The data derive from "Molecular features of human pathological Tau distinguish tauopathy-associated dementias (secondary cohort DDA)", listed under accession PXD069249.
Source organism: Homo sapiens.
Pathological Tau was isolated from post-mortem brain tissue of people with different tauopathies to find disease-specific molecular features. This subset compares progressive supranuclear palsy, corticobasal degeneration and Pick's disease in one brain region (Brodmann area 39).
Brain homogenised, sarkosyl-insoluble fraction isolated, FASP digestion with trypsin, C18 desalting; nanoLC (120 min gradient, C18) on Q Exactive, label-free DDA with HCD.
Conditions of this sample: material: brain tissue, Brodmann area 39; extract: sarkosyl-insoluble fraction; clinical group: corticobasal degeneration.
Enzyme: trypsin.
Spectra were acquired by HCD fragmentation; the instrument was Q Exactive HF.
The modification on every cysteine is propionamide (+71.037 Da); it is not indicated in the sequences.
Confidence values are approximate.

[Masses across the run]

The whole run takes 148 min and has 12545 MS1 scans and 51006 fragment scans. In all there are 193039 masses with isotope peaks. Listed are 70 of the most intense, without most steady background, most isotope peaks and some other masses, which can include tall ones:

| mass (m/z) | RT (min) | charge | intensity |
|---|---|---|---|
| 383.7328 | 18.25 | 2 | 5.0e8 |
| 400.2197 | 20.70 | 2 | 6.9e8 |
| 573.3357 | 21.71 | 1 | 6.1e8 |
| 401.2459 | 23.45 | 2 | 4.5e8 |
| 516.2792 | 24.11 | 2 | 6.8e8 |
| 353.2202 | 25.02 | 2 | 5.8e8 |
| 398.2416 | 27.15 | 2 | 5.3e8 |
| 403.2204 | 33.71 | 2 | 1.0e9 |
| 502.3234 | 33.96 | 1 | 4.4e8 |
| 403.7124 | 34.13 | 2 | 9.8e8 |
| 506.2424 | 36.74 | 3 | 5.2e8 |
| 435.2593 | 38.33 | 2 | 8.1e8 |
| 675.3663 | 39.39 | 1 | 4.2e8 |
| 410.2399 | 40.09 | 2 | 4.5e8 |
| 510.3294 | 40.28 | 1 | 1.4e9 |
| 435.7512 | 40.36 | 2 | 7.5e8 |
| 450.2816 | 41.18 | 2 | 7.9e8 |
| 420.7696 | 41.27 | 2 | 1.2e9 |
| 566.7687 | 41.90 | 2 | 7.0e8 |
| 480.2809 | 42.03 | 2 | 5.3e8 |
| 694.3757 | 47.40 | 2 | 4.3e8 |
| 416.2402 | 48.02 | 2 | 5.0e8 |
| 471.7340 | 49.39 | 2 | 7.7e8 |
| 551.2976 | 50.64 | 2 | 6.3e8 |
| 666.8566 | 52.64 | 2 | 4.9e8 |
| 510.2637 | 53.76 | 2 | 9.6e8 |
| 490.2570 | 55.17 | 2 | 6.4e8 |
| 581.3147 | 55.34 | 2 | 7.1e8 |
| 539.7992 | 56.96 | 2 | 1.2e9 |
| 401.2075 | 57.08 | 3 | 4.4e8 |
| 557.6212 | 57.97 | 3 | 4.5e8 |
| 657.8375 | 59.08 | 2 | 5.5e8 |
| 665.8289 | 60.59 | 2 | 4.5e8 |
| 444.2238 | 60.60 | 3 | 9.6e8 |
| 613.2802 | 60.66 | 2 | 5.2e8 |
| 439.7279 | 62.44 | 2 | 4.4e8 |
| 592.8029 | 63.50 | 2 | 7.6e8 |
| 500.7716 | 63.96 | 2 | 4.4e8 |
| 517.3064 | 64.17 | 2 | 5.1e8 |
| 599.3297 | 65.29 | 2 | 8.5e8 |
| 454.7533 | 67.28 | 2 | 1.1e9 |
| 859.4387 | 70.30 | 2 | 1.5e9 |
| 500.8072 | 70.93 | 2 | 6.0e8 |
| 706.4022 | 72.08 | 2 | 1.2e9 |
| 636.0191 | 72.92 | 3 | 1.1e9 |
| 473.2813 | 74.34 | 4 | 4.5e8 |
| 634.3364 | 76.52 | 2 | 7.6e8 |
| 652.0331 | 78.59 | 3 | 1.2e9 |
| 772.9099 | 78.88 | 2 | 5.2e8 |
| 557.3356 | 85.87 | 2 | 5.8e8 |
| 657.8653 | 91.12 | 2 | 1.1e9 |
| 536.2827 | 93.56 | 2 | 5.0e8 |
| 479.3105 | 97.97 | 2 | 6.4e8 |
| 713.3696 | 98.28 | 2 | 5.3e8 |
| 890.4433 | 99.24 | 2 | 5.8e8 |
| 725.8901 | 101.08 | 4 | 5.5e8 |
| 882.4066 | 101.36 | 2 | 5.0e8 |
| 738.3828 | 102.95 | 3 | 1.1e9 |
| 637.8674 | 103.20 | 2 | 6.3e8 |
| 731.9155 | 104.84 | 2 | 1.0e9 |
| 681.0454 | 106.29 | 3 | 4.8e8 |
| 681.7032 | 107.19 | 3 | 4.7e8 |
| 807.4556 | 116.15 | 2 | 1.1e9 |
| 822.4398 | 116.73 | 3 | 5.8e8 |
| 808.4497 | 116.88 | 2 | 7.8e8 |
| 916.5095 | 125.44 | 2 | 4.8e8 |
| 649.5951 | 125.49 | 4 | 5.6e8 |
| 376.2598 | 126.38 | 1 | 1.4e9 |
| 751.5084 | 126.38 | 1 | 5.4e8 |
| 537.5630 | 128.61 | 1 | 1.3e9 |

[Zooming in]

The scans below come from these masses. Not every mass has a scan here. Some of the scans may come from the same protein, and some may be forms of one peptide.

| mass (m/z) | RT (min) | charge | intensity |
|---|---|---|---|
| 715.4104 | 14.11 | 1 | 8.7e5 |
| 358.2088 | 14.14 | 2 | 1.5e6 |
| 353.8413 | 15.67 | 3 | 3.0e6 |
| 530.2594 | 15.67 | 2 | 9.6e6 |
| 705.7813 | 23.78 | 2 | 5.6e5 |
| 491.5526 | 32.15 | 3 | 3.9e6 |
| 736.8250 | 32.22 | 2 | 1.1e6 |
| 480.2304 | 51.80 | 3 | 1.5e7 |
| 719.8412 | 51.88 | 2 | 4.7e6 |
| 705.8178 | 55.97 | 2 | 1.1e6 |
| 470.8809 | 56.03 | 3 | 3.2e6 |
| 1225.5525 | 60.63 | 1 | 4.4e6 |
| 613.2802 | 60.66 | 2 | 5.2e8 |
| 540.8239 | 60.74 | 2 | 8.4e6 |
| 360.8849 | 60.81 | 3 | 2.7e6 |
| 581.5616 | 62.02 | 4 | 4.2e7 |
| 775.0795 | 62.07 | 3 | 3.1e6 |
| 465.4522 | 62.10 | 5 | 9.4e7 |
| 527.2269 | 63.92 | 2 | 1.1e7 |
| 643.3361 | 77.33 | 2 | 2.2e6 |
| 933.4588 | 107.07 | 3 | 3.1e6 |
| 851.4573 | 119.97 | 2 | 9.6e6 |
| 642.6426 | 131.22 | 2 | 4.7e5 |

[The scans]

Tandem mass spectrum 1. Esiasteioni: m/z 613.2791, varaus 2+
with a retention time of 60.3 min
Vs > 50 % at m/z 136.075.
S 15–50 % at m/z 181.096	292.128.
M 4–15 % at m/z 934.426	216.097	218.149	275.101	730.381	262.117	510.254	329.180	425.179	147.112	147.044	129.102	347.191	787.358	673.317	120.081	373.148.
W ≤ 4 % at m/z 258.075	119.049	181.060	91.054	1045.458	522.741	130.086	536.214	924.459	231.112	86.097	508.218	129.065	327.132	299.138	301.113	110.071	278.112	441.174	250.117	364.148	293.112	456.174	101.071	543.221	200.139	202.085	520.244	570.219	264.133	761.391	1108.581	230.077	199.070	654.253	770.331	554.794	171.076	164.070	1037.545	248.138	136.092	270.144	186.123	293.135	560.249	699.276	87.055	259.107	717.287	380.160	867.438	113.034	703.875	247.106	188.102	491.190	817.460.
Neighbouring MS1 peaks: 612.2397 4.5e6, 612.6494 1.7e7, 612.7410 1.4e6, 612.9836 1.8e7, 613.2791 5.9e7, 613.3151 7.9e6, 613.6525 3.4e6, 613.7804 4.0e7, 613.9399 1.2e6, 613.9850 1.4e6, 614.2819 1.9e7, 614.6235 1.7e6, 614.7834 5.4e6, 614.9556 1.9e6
Best match: YQFNYYEAK (99%)
Source protein: Hyaluronan and proteoglycan link protein 2 (HAPLN2, Q9GZV7)
Peak labels: 136.075 (imm Y); 292.128 (b2); 934.426 (y7); 218.149 (y2); 275.101 (b2-NH3); 262.117 (internal-FN); 510.254 (y4); 329.180 (y3-H2O); 425.179 (internal-FNY); 147.112 (y1); 129.102 (y1-H2O); 347.191 (y3); 787.358 (y6); 673.317 (y5); 120.081 (imm F); 1045.458 (y8-NH3); 522.741 (y8-H2O++); 130.086 (y1-NH3); 536.214 (b4-NH3); 327.132 (internal-YY); 299.138 (internal-YY-CO); 278.112 (internal-NY); 441.174 (internal-NYY); 250.117 (internal-NY-CO); 364.148 (internal-YEA); 293.112 (internal-YE); 456.174 (internal-YYE); 101.071 (imm Q); 200.139 (y2-H2O); 570.219 (internal-NYYE); 264.133 (a2); 770.331 (y6-NH3); 699.276 (b5-NH3); 87.055 (imm N)

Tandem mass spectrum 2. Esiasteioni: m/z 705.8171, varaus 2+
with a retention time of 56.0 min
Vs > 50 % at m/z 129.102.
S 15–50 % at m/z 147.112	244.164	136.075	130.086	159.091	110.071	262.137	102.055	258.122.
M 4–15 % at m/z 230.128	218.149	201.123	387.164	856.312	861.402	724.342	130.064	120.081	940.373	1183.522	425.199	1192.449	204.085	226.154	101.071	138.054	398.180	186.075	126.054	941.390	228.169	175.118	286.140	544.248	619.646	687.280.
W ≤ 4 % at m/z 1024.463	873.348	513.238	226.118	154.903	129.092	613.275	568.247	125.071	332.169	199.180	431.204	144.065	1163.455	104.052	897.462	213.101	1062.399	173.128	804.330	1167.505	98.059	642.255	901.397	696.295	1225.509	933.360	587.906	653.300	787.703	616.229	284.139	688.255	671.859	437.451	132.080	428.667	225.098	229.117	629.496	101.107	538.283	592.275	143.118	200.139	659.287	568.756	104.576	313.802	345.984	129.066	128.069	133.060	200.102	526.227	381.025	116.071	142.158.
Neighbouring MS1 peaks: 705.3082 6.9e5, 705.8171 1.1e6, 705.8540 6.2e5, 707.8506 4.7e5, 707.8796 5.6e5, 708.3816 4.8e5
Best match: WAEYHADIYDK (99%)
Source protein: 14 kDa phosphohistidine phosphatase (PHPT1, Q9NRX4)
Peak labels: 129.102 (y1-H2O); 147.112 (y1); 136.075 (imm Y); 130.086 (y1-NH3); 159.091 (imm W); 110.071 (imm H); 262.137 (y2); 102.055 (imm E); 258.122 (b2); 230.128 (a2); 387.164 (b3); 861.402 (y7); 724.342 (y6); 425.199 (y3); 687.280 (b5); 1024.463 (y8); 873.348 (b7); 568.247 (y9-H2O++); 431.204 (y7++); 653.300 (y5); 101.107 (imm K); 538.283 (y4); 659.287 (a5)

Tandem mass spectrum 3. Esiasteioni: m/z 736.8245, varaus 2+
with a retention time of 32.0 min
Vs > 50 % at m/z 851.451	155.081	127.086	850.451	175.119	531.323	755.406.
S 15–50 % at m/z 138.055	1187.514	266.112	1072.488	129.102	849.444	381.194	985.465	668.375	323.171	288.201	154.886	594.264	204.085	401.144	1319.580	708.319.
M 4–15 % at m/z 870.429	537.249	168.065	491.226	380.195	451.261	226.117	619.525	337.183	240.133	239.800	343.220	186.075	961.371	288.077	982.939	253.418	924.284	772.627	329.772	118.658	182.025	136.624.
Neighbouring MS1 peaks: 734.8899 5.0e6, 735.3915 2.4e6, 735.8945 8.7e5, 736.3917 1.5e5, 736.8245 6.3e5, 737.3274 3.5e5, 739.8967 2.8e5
Best match: GPMDSDDSHGSVLR (99%)
Source protein: ATP-dependent (S)-NAD(P)H-hydrate dehydratase (NAXD, Q8IW45)
Peak labels: 155.081 (b2); 127.086 (a2); 175.119 (y1); 531.323 (y5); 755.406 (y7); 1187.514 (y11); 1072.488 (y10); 985.465 (y9); 668.375 (y6); 288.201 (y2); 594.264 (y11++); 401.144 (b4); 708.319 (y13++); 870.429 (y8)

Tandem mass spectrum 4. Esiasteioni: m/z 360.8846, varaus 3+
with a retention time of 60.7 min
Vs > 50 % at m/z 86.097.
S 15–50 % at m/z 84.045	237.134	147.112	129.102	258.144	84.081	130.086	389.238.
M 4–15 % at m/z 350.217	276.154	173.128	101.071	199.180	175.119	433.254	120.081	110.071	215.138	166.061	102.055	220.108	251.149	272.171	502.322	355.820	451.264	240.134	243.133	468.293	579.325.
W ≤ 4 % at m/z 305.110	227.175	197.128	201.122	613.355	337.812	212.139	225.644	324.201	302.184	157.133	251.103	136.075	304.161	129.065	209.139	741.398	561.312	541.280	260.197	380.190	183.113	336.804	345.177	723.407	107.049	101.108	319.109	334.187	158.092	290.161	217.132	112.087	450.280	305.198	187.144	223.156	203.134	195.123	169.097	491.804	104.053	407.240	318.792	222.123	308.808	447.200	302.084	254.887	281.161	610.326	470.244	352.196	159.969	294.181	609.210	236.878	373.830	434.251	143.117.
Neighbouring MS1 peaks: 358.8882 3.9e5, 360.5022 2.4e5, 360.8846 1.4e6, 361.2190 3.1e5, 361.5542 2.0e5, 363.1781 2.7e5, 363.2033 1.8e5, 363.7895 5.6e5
Best match: VHLTQLLEK (99%)
Source protein: Phytanoyl-CoA hydroxylase-interacting protein-like (PHYHIPL, Q96FC7)
Peak labels: 86.097 (imm L/I); 84.045 (imm E-H2O); 237.134 (b2); 147.112 (y1); 129.102 (y1-H2O); 258.144 (y2-H2O); 84.081 (imm K-NH3); 130.086 (y1-NH3); 389.238 (y3); 350.217 (b3); 276.154 (y2); 101.071 (imm Q); 199.180 (internal-LL-CO); 433.254 (b4-H2O); 110.071 (imm H); 215.138 (internal-LT); 102.055 (imm E); 251.149 (internal-HL); 502.322 (y4); 451.264 (b4); 243.133 (internal-LE); 579.325 (b5); 227.175 (internal-LL); 197.128 (internal-LT-H2O); 613.355 (y5-NH3); 209.139 (a2); 561.312 (b5-H2O); 101.108 (imm K); 334.187 (internal-HLT-H2O); 217.132 (b4-H2O++); 187.144 (internal-LT-CO); 223.156 (internal-HL-CO); 195.123 (y3++); 281.161 (b5-H2O++); 352.196 (internal-HLT)

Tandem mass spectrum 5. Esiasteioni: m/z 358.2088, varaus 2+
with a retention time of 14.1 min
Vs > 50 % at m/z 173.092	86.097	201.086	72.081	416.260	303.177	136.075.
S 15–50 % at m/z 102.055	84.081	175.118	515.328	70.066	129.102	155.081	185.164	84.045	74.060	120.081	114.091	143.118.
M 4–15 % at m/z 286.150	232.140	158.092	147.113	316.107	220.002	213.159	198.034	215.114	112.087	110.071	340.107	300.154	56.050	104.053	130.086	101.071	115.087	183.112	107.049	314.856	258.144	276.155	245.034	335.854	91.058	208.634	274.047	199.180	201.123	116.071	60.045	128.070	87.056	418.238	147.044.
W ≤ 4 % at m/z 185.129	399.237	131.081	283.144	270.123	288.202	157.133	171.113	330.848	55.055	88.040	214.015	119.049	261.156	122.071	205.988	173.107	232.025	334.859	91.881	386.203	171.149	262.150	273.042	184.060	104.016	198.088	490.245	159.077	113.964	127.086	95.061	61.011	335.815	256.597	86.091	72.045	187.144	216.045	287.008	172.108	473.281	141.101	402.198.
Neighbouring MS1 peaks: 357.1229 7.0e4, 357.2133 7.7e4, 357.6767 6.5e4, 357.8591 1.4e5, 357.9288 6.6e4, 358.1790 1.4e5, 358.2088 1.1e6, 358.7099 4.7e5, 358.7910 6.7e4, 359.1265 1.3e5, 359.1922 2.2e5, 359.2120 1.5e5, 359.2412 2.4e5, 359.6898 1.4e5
Best match: AEVIAGR (95%)
Source protein: Phytanoyl-CoA hydroxylase-interacting protein-like (PHYHIPL, Q96FC7)
Peak labels: 173.092 (a2); 86.097 (imm L/I); 201.086 (b2); 72.081 (imm V); 416.260 (y4); 303.177 (y3); 102.055 (imm E); 175.118 (y1); 515.328 (y5); 185.164 (internal-VI-CO); 84.045 (imm E-H2O); 286.150 (y3-NH3); 232.140 (y2); 158.092 (y1-NH3); 213.159 (internal-VI); 215.114 (y2-NH3); 112.087 (imm R-NH3); 300.154 (b3); 208.634 (y4++); 185.129 (internal-IA); 399.237 (y4-NH3); 157.133 (internal-IA-CO)

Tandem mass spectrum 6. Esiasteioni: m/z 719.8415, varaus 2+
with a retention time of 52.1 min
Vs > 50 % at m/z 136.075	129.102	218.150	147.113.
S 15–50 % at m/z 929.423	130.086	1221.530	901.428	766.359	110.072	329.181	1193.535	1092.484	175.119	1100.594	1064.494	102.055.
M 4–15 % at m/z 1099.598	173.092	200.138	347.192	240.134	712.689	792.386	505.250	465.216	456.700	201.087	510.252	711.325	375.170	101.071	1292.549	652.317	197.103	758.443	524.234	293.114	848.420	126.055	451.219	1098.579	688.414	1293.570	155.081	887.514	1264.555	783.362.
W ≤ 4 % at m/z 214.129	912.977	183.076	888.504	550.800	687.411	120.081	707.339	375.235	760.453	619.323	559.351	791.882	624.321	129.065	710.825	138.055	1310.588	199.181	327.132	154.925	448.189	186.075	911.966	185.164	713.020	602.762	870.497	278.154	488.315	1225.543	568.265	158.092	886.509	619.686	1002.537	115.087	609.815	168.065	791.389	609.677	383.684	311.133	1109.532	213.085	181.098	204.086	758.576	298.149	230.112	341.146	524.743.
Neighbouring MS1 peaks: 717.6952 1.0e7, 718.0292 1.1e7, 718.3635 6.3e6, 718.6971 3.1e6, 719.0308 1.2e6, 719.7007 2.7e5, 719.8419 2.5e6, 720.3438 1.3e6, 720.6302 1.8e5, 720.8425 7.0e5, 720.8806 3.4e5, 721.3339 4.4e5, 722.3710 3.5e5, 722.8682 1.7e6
Against scan 1, the neutral mass is about 213.12 Da heavier. Recurring here: scan 1's y1, y2, y3 and y4. Shifted by that mass: that scan's b2 to 505.250 (b4 here).
Best match: GRYQFNYYEAK (99%)
Source protein: Hyaluronan and proteoglycan link protein 2 (HAPLN2, Q9GZV7)
Peak labels: 136.075 (imm Y); 129.102 (y1-H2O); 218.150 (y2); 147.113 (y1); 929.423 (b7); 130.086 (y1-NH3); 1221.530 (b9); 901.428 (a7); 766.359 (b6); 329.181 (y3-H2O); 1193.535 (a9); 1092.484 (b8); 1064.494 (a8); 102.055 (imm E); 173.092 (internal-EA-CO); 200.138 (y2-H2O); 347.192 (y3); 505.250 (b4); 465.216 (b7++); 456.700 (b7-NH3++); 201.087 (internal-EA); 510.252 (y4); 711.325 (prec-NH3++); 375.170 (b6-NH3++); 101.071 (imm Q); 652.317 (b5); 197.103 (b2-NH3); 293.114 (internal-YE); 214.129 (b2); 183.076 (internal-EA-H2O); 120.081 (imm F); 624.321 (a5); 327.132 (internal-YY); 1225.543 (y9); 383.684 (b6++)

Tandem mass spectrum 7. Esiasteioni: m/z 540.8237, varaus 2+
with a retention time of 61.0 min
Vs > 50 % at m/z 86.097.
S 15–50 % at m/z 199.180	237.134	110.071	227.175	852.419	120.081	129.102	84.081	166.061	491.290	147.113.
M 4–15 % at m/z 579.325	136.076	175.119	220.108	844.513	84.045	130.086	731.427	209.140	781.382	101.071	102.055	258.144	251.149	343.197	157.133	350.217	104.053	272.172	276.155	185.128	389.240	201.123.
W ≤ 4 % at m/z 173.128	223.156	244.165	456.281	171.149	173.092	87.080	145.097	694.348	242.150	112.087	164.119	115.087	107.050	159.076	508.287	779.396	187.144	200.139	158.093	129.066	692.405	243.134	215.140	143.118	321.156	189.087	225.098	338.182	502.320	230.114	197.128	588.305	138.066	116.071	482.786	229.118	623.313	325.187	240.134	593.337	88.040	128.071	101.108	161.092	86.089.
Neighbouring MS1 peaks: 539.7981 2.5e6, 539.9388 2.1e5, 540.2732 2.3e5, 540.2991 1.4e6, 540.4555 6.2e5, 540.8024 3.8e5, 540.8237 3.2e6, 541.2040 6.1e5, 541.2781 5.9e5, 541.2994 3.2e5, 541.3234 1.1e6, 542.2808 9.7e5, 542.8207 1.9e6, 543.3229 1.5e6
Same neutral mass as scan 4, in a different charge state and at about the same time. Recurring here: that scan's b2, b3, b5, y1, y2, y3 and y4.
Best match: VHLTQLLEK (99%)
Source protein: Phytanoyl-CoA hydroxylase-interacting protein-like (PHYHIPL, Q96FC7)
Peak labels: 86.097 (imm L/I); 237.134 (b2); 110.071 (imm H); 129.102 (y1-H2O); 84.081 (imm K-NH3); 491.290 (y8++); 147.113 (y1); 579.325 (b5); 844.513 (y7); 84.045 (imm E-H2O); 130.086 (y1-NH3); 731.427 (y6); 209.140 (a2); 101.071 (imm Q); 102.055 (imm E); 258.144 (y2-H2O); 251.149 (internal-HL); 343.197 (internal-LTQ); 350.217 (b3); 276.155 (y2); 389.240 (y3); 223.156 (internal-HL-CO); 456.281 (internal-LTQL); 242.150 (internal-QL); 187.144 (internal-LT-CO); 692.405 (b6); 243.134 (internal-LE); 215.140 (internal-LT); 502.320 (y4); 230.114 (internal-TQ); 197.128 (internal-LT-H2O); 325.187 (internal-LTQ-H2O); 101.108 (imm K)
Another precursor seems to contribute: LLASDAGLYR [z=2] - 175.119 (y1); 227.175 (b2); 338.182 (y2); 508.287 (y4); 694.348 (y6); 781.382 (y7); 852.419 (y8)

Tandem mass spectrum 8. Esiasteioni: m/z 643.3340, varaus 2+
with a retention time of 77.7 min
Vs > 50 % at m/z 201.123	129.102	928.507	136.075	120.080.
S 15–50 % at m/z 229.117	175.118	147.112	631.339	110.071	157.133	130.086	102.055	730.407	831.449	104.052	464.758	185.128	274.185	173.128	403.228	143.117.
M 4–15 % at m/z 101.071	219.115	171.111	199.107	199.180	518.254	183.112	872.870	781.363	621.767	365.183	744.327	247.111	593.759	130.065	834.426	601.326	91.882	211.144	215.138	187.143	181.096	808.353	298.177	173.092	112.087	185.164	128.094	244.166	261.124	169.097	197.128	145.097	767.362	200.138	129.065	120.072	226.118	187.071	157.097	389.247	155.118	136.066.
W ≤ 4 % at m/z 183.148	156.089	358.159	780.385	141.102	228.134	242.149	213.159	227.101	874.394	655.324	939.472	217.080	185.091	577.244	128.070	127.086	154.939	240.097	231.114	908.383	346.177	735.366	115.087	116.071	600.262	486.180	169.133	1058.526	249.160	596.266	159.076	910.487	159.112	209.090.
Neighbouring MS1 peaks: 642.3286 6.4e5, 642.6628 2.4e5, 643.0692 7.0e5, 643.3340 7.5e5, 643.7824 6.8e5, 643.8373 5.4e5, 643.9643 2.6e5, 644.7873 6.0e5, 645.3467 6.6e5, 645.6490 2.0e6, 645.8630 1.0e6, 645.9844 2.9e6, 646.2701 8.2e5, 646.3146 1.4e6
Best match: DLEPTVIDEVR (99%)
Source protein: Tubulin alpha-1B chain (TUBA1B, P68363) (or a close relative)
Peak labels: 201.123 (a2); 928.507 (y8); 229.117 (b2); 175.118 (y1); 631.339 (y5); 102.055 (imm E); 730.407 (y6); 831.449 (y7); 464.758 (y8++); 274.185 (y2); 403.228 (y3); 518.254 (y4); 298.177 (internal-PTV); 112.087 (imm R-NH3); 358.159 (b3); 655.324 (b6); 910.487 (y8-H2O)

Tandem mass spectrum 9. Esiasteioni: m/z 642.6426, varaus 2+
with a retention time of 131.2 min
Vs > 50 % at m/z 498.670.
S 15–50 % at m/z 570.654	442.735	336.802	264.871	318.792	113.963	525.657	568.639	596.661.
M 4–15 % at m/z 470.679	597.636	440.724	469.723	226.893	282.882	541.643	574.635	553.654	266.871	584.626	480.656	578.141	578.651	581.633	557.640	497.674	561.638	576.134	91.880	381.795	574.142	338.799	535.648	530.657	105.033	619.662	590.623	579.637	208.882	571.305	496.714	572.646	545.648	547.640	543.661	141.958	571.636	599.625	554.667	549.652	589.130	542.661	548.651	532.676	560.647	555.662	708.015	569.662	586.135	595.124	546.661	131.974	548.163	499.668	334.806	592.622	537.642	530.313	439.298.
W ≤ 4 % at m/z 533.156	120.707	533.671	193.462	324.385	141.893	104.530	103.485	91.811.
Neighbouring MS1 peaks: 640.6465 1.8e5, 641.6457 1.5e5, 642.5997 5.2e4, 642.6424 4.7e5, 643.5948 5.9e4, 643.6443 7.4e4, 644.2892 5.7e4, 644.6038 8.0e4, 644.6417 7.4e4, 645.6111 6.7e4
Best match: unidentified

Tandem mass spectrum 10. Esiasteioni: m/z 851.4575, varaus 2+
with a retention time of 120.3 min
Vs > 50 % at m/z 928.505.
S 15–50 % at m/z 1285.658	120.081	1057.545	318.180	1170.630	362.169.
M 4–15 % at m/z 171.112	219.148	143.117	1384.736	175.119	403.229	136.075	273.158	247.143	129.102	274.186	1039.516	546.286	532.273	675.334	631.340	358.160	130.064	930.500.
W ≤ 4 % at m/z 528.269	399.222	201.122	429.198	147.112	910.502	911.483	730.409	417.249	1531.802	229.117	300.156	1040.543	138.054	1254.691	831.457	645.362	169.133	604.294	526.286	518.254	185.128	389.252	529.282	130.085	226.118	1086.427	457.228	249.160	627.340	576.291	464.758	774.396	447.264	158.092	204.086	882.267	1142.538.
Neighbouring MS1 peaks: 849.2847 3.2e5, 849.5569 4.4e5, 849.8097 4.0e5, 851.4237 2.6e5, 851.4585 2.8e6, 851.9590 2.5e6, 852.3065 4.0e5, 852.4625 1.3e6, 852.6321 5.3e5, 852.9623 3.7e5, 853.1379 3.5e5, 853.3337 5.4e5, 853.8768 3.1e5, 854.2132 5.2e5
Relative to scan 8, the neutral mass is about 416.25 Da heavier. The peaks in common include that scan's y2, y3, y4, y5, y6, y7, y8 and y8++. Shifted by that mass: scan 8's b2 to 645.362 (b6 here), b3 to 774.396 (b7 here).
Best match: AVFVDLEPTVIDEVR (99%)
Source protein: Tubulin alpha-1B chain (TUBA1B, P68363) (or a close relative)
Peak labels: 928.505 (y8); 1285.658 (y11); 120.081 (imm F); 1057.545 (y9); 318.180 (b3); 1170.630 (y10); 362.169 (internal-FVD); 171.112 (b2); 219.148 (internal-VF-CO); 143.117 (a2); 1384.736 (y12); 175.119 (y1); 403.229 (y3); 247.143 (internal-VF); 274.186 (y2); 532.273 (b5); 631.340 (y5); 358.160 (internal-DLE); 201.122 (internal-TV); 910.502 (y8-H2O); 911.483 (y8-NH3); 730.409 (y6); 417.249 (b4); 1531.802 (y13); 229.117 (internal-DL); 831.457 (y7); 645.362 (b6); 526.286 (internal-PTVID); 518.254 (y4); 389.252 (a4); 529.282 (y9++); 457.228 (internal-VDLE); 627.340 (b6-H2O); 464.758 (y8++); 774.396 (b7); 158.092 (y1-NH3)

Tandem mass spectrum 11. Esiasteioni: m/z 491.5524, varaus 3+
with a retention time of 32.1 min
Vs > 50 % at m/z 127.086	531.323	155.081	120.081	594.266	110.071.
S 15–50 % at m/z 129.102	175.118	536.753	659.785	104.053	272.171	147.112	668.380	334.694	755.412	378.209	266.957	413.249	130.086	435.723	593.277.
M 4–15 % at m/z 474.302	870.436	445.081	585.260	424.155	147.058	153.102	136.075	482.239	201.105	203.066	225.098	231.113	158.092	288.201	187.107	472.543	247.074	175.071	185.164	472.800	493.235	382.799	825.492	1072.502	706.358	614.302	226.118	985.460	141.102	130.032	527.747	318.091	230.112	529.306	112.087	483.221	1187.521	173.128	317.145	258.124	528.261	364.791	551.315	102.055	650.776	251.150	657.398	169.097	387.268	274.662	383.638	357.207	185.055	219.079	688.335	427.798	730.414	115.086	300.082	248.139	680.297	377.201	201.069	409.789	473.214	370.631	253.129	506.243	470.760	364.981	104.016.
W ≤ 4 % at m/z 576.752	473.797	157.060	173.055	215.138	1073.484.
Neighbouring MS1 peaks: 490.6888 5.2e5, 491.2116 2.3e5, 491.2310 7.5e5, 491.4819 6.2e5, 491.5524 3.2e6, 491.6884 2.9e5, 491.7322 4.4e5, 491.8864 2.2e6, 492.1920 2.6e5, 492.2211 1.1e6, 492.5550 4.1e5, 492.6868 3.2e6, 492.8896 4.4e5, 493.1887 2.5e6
Same neutral mass as scan 3, at another charge and at about the same time. The peaks in common include scan 3's y5, y6, y7, y8, y9, y10, y11 and y11++.
Best match: GPMDSDDSHGSVLR (99%)
Source protein: ATP-dependent (S)-NAD(P)H-hydrate dehydratase (NAXD, Q8IW45)
Peak labels: 127.086 (a2); 531.323 (y5); 155.081 (b2); 594.266 (y11++); 110.071 (imm H); 175.118 (y1); 536.753 (y10++); 659.785 (y12++); 104.053 (imm M); 668.380 (y6); 334.694 (y6++); 755.412 (y7); 378.209 (y7++); 435.723 (y8++); 474.302 (y4); 870.436 (y8); 585.260 (y11-H2O++); 203.066 (internal-DS); 225.098 (internal-SH); 158.092 (y1-NH3); 288.201 (y2); 187.107 (internal-SV); 472.543 (y13+++); 247.074 (internal-MD); 175.071 (internal-DS-CO); 493.235 (y9++); 1072.502 (y10); 985.460 (y9); 527.747 (y10-H2O++); 318.091 (internal-DSD); 112.087 (imm R-NH3); 1187.521 (y11); 258.124 (a3); 650.776 (y12-H2O++); 169.097 (internal-SV-H2O); 387.268 (y3); 185.055 (internal-DS-H2O); 219.079 (internal-MD-CO); 300.082 (internal-DSD-H2O)
Another precursor seems to contribute: TQSPCFGDDDPAKKEPR [z=4] - 230.112 (b2); 272.171 (y2); 317.145 (b3); 529.306 (y4); 657.398 (y5); 825.492 (y7)

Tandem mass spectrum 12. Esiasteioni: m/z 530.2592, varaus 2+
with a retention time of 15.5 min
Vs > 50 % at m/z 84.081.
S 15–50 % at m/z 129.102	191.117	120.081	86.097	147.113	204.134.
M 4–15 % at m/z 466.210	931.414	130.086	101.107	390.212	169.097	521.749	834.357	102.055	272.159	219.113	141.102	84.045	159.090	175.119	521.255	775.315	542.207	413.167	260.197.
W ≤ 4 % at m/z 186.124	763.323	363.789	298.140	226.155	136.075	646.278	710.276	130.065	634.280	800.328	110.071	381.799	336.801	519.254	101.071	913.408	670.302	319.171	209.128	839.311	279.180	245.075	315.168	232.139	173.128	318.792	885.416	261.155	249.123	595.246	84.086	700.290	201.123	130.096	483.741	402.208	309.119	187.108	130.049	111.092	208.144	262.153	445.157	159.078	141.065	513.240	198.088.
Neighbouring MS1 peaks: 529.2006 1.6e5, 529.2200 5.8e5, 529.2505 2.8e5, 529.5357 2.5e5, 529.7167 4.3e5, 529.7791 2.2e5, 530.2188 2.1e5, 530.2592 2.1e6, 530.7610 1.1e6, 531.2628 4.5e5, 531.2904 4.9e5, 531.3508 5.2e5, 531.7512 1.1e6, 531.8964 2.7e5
Best match: KPAEDEWGK (99%)
Source protein: Ferritin light chain (FTL, P02792)
Peak labels: 84.081 (imm K-NH3); 129.102 (y1-H2O); 147.113 (y1); 204.134 (y2); 466.210 (y8++); 931.414 (y8); 130.086 (y1-NH3); 101.107 (a1); 390.212 (y3); 521.749 (prec-NH3++); 834.357 (y7); 102.055 (imm E); 84.045 (imm E-H2O); 159.090 (imm W); 521.255 (prec-H2O++); 542.207 (internal-PAEDE); 413.167 (internal-PAED); 186.124 (y2-H2O); 763.323 (y6); 298.140 (internal-PAE); 226.155 (b2); 634.280 (y5); 519.254 (y4); 913.408 (b8); 670.302 (b6); 209.128 (b2-NH3); 279.180 (b3-H2O); 187.108 (y2-NH3); 208.144 (b2-H2O); 445.157 (internal-AEDE)
Another precursor seems to contribute: AFEDEM[Oxidation]SGR [z=2] - 175.119 (y1); 219.113 (b2); 232.139 (y2); 319.171 (y3); 595.246 (y5); 710.276 (y6); 839.311 (y7)

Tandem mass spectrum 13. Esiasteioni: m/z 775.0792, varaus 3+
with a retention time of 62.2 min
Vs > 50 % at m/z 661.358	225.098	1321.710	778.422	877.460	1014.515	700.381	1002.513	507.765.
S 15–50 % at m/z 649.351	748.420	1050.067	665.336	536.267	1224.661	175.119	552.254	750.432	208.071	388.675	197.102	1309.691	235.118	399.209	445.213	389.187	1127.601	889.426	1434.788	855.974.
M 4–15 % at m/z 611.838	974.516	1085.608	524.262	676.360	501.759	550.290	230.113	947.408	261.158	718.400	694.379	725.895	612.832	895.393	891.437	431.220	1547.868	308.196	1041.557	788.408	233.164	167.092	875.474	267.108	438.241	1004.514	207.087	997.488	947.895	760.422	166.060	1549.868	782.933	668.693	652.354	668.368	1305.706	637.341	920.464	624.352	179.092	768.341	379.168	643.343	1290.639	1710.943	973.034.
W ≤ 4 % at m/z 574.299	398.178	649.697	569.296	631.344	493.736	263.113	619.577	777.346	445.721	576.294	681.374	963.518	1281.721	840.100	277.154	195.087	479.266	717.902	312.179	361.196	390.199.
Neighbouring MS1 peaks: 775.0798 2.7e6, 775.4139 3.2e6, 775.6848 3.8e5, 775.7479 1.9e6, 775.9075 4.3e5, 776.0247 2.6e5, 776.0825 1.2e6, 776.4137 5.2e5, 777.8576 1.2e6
Best match: SHPGPHYLLPPIHEVIHSHR (99%)
Source protein: Hyaluronan and proteoglycan link protein 2 (HAPLN2, Q9GZV7)
Peak labels: 661.358 (y11++); 225.098 (b2); 1321.710 (y11); 877.460 (y7); 1014.515 (y8); 700.381 (y18+++); 1002.513 (b9); 507.765 (y8++); 649.351 (y5); 748.420 (y6); 1050.067 (y18++); 665.336 (internal-PGPHYL); 536.267 (y4); 1224.661 (y10); 175.119 (y1); 552.254 (internal-PGPHY); 388.675 (b7++); 197.102 (a2); 1309.691 (b12); 235.118 (internal-HP); 399.209 (y3); 445.213 (b8++); 1127.601 (y9); 889.426 (b8); 1434.788 (y12); 855.974 (y14++); 974.516 (a9); 501.759 (b9++); 550.290 (b10++); 612.832 (y10++); 1547.868 (y13); 308.196 (internal-LPP); 1041.557 (y18-NH3++); 788.408 (b14++); 267.108 (internal-HE); 207.087 (b2-H2O); 997.488 (y8-NH3); 652.354 (y11-H2O++); 624.352 (internal-PHYLL); 379.168 (b4); 1710.943 (y14); 973.034 (y16++); 574.299 (internal-PPIHE); 398.178 (internal-PHY); 631.344 (y5-H2O); 277.154 (internal-YL); 717.902 (y12++); 312.179 (y2)

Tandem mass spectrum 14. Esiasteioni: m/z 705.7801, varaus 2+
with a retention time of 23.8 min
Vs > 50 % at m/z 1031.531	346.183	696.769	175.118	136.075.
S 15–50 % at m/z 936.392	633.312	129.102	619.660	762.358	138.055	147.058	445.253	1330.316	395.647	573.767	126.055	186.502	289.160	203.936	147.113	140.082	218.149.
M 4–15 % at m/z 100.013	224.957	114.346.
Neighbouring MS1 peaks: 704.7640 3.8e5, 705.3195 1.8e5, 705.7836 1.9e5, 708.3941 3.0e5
Best match: QGCDCECLGGGR (99%)
Source protein: 14 kDa phosphohistidine phosphatase (PHPT1, Q9NRX4)
Peak labels: 346.183 (y4); 696.769 (prec-H2O++); 175.118 (y1); 936.392 (y8); 633.312 (y6); 762.358 (y7); 289.160 (y3)

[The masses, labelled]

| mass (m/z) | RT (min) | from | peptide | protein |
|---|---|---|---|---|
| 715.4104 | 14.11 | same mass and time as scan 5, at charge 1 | AEVIAGR | PHYHIPL |
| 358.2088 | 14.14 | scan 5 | AEVIAGR | PHYHIPL |
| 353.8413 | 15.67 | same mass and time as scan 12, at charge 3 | KPAEDEWGK | FTL |
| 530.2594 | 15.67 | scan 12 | KPAEDEWGK | FTL |
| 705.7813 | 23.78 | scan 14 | QGCDCECLGGGR | PHPT1 |
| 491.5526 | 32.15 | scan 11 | GPMDSDDSHGSVLR | NAXD |
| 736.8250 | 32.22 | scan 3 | GPMDSDDSHGSVLR | NAXD |
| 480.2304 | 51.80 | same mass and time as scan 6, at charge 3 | GRYQFNYYEAK | HAPLN2 |
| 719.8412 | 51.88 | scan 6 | GRYQFNYYEAK | HAPLN2 |
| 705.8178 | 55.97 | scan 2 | WAEYHADIYDK | PHPT1 |
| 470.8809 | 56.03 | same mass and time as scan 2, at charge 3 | WAEYHADIYDK | PHPT1 |
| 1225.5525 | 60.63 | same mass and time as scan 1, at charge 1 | YQFNYYEAK | HAPLN2 |
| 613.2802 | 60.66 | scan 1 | YQFNYYEAK | HAPLN2 |
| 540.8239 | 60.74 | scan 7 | VHLTQLLEK | PHYHIPL |
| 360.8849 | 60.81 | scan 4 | VHLTQLLEK | PHYHIPL |
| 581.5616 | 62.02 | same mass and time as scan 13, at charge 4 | SHPGPHYLLPPIHEVIHSHR | HAPLN2 |
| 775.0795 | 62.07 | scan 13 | SHPGPHYLLPPIHEVIHSHR | HAPLN2 |
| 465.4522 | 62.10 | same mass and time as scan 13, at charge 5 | SHPGPHYLLPPIHEVIHSHR | HAPLN2 |
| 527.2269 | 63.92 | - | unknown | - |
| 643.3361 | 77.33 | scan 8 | DLEPTVIDEVR | TUBA1B (or a close relative) |
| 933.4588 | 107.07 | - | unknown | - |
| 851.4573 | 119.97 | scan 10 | AVFVDLEPTVIDEVR | TUBA1B (or a close relative) |
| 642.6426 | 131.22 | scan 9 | unknown | - |

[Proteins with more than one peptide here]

- Scans 1, 6 and 13: 3 peptides of Hyaluronan and proteoglycan link protein 2 (HAPLN2, Q9GZV7). These scans cover residues 30-49 and 157-167 of its 340 residues.
- Scans 2 and 14: 2 peptides of 14 kDa phosphohistidine phosphatase (PHPT1, Q9NRX4). These scans cover residues 49-59 and 67-78 of its 125 residues.
- Scans 4, 5 and 7: 2 peptides of Phytanoyl-CoA hydroxylase-interacting protein-like (PHYHIPL, Q96FC7). These scans cover residues 164-179 of its 376 residues.
- Scans 8 and 10: 2 peptides of Tubulin alpha-1B chain (TUBA1B, P68363). These scans cover residues 65-79 of its 451 residues. Each could also come from a close relative.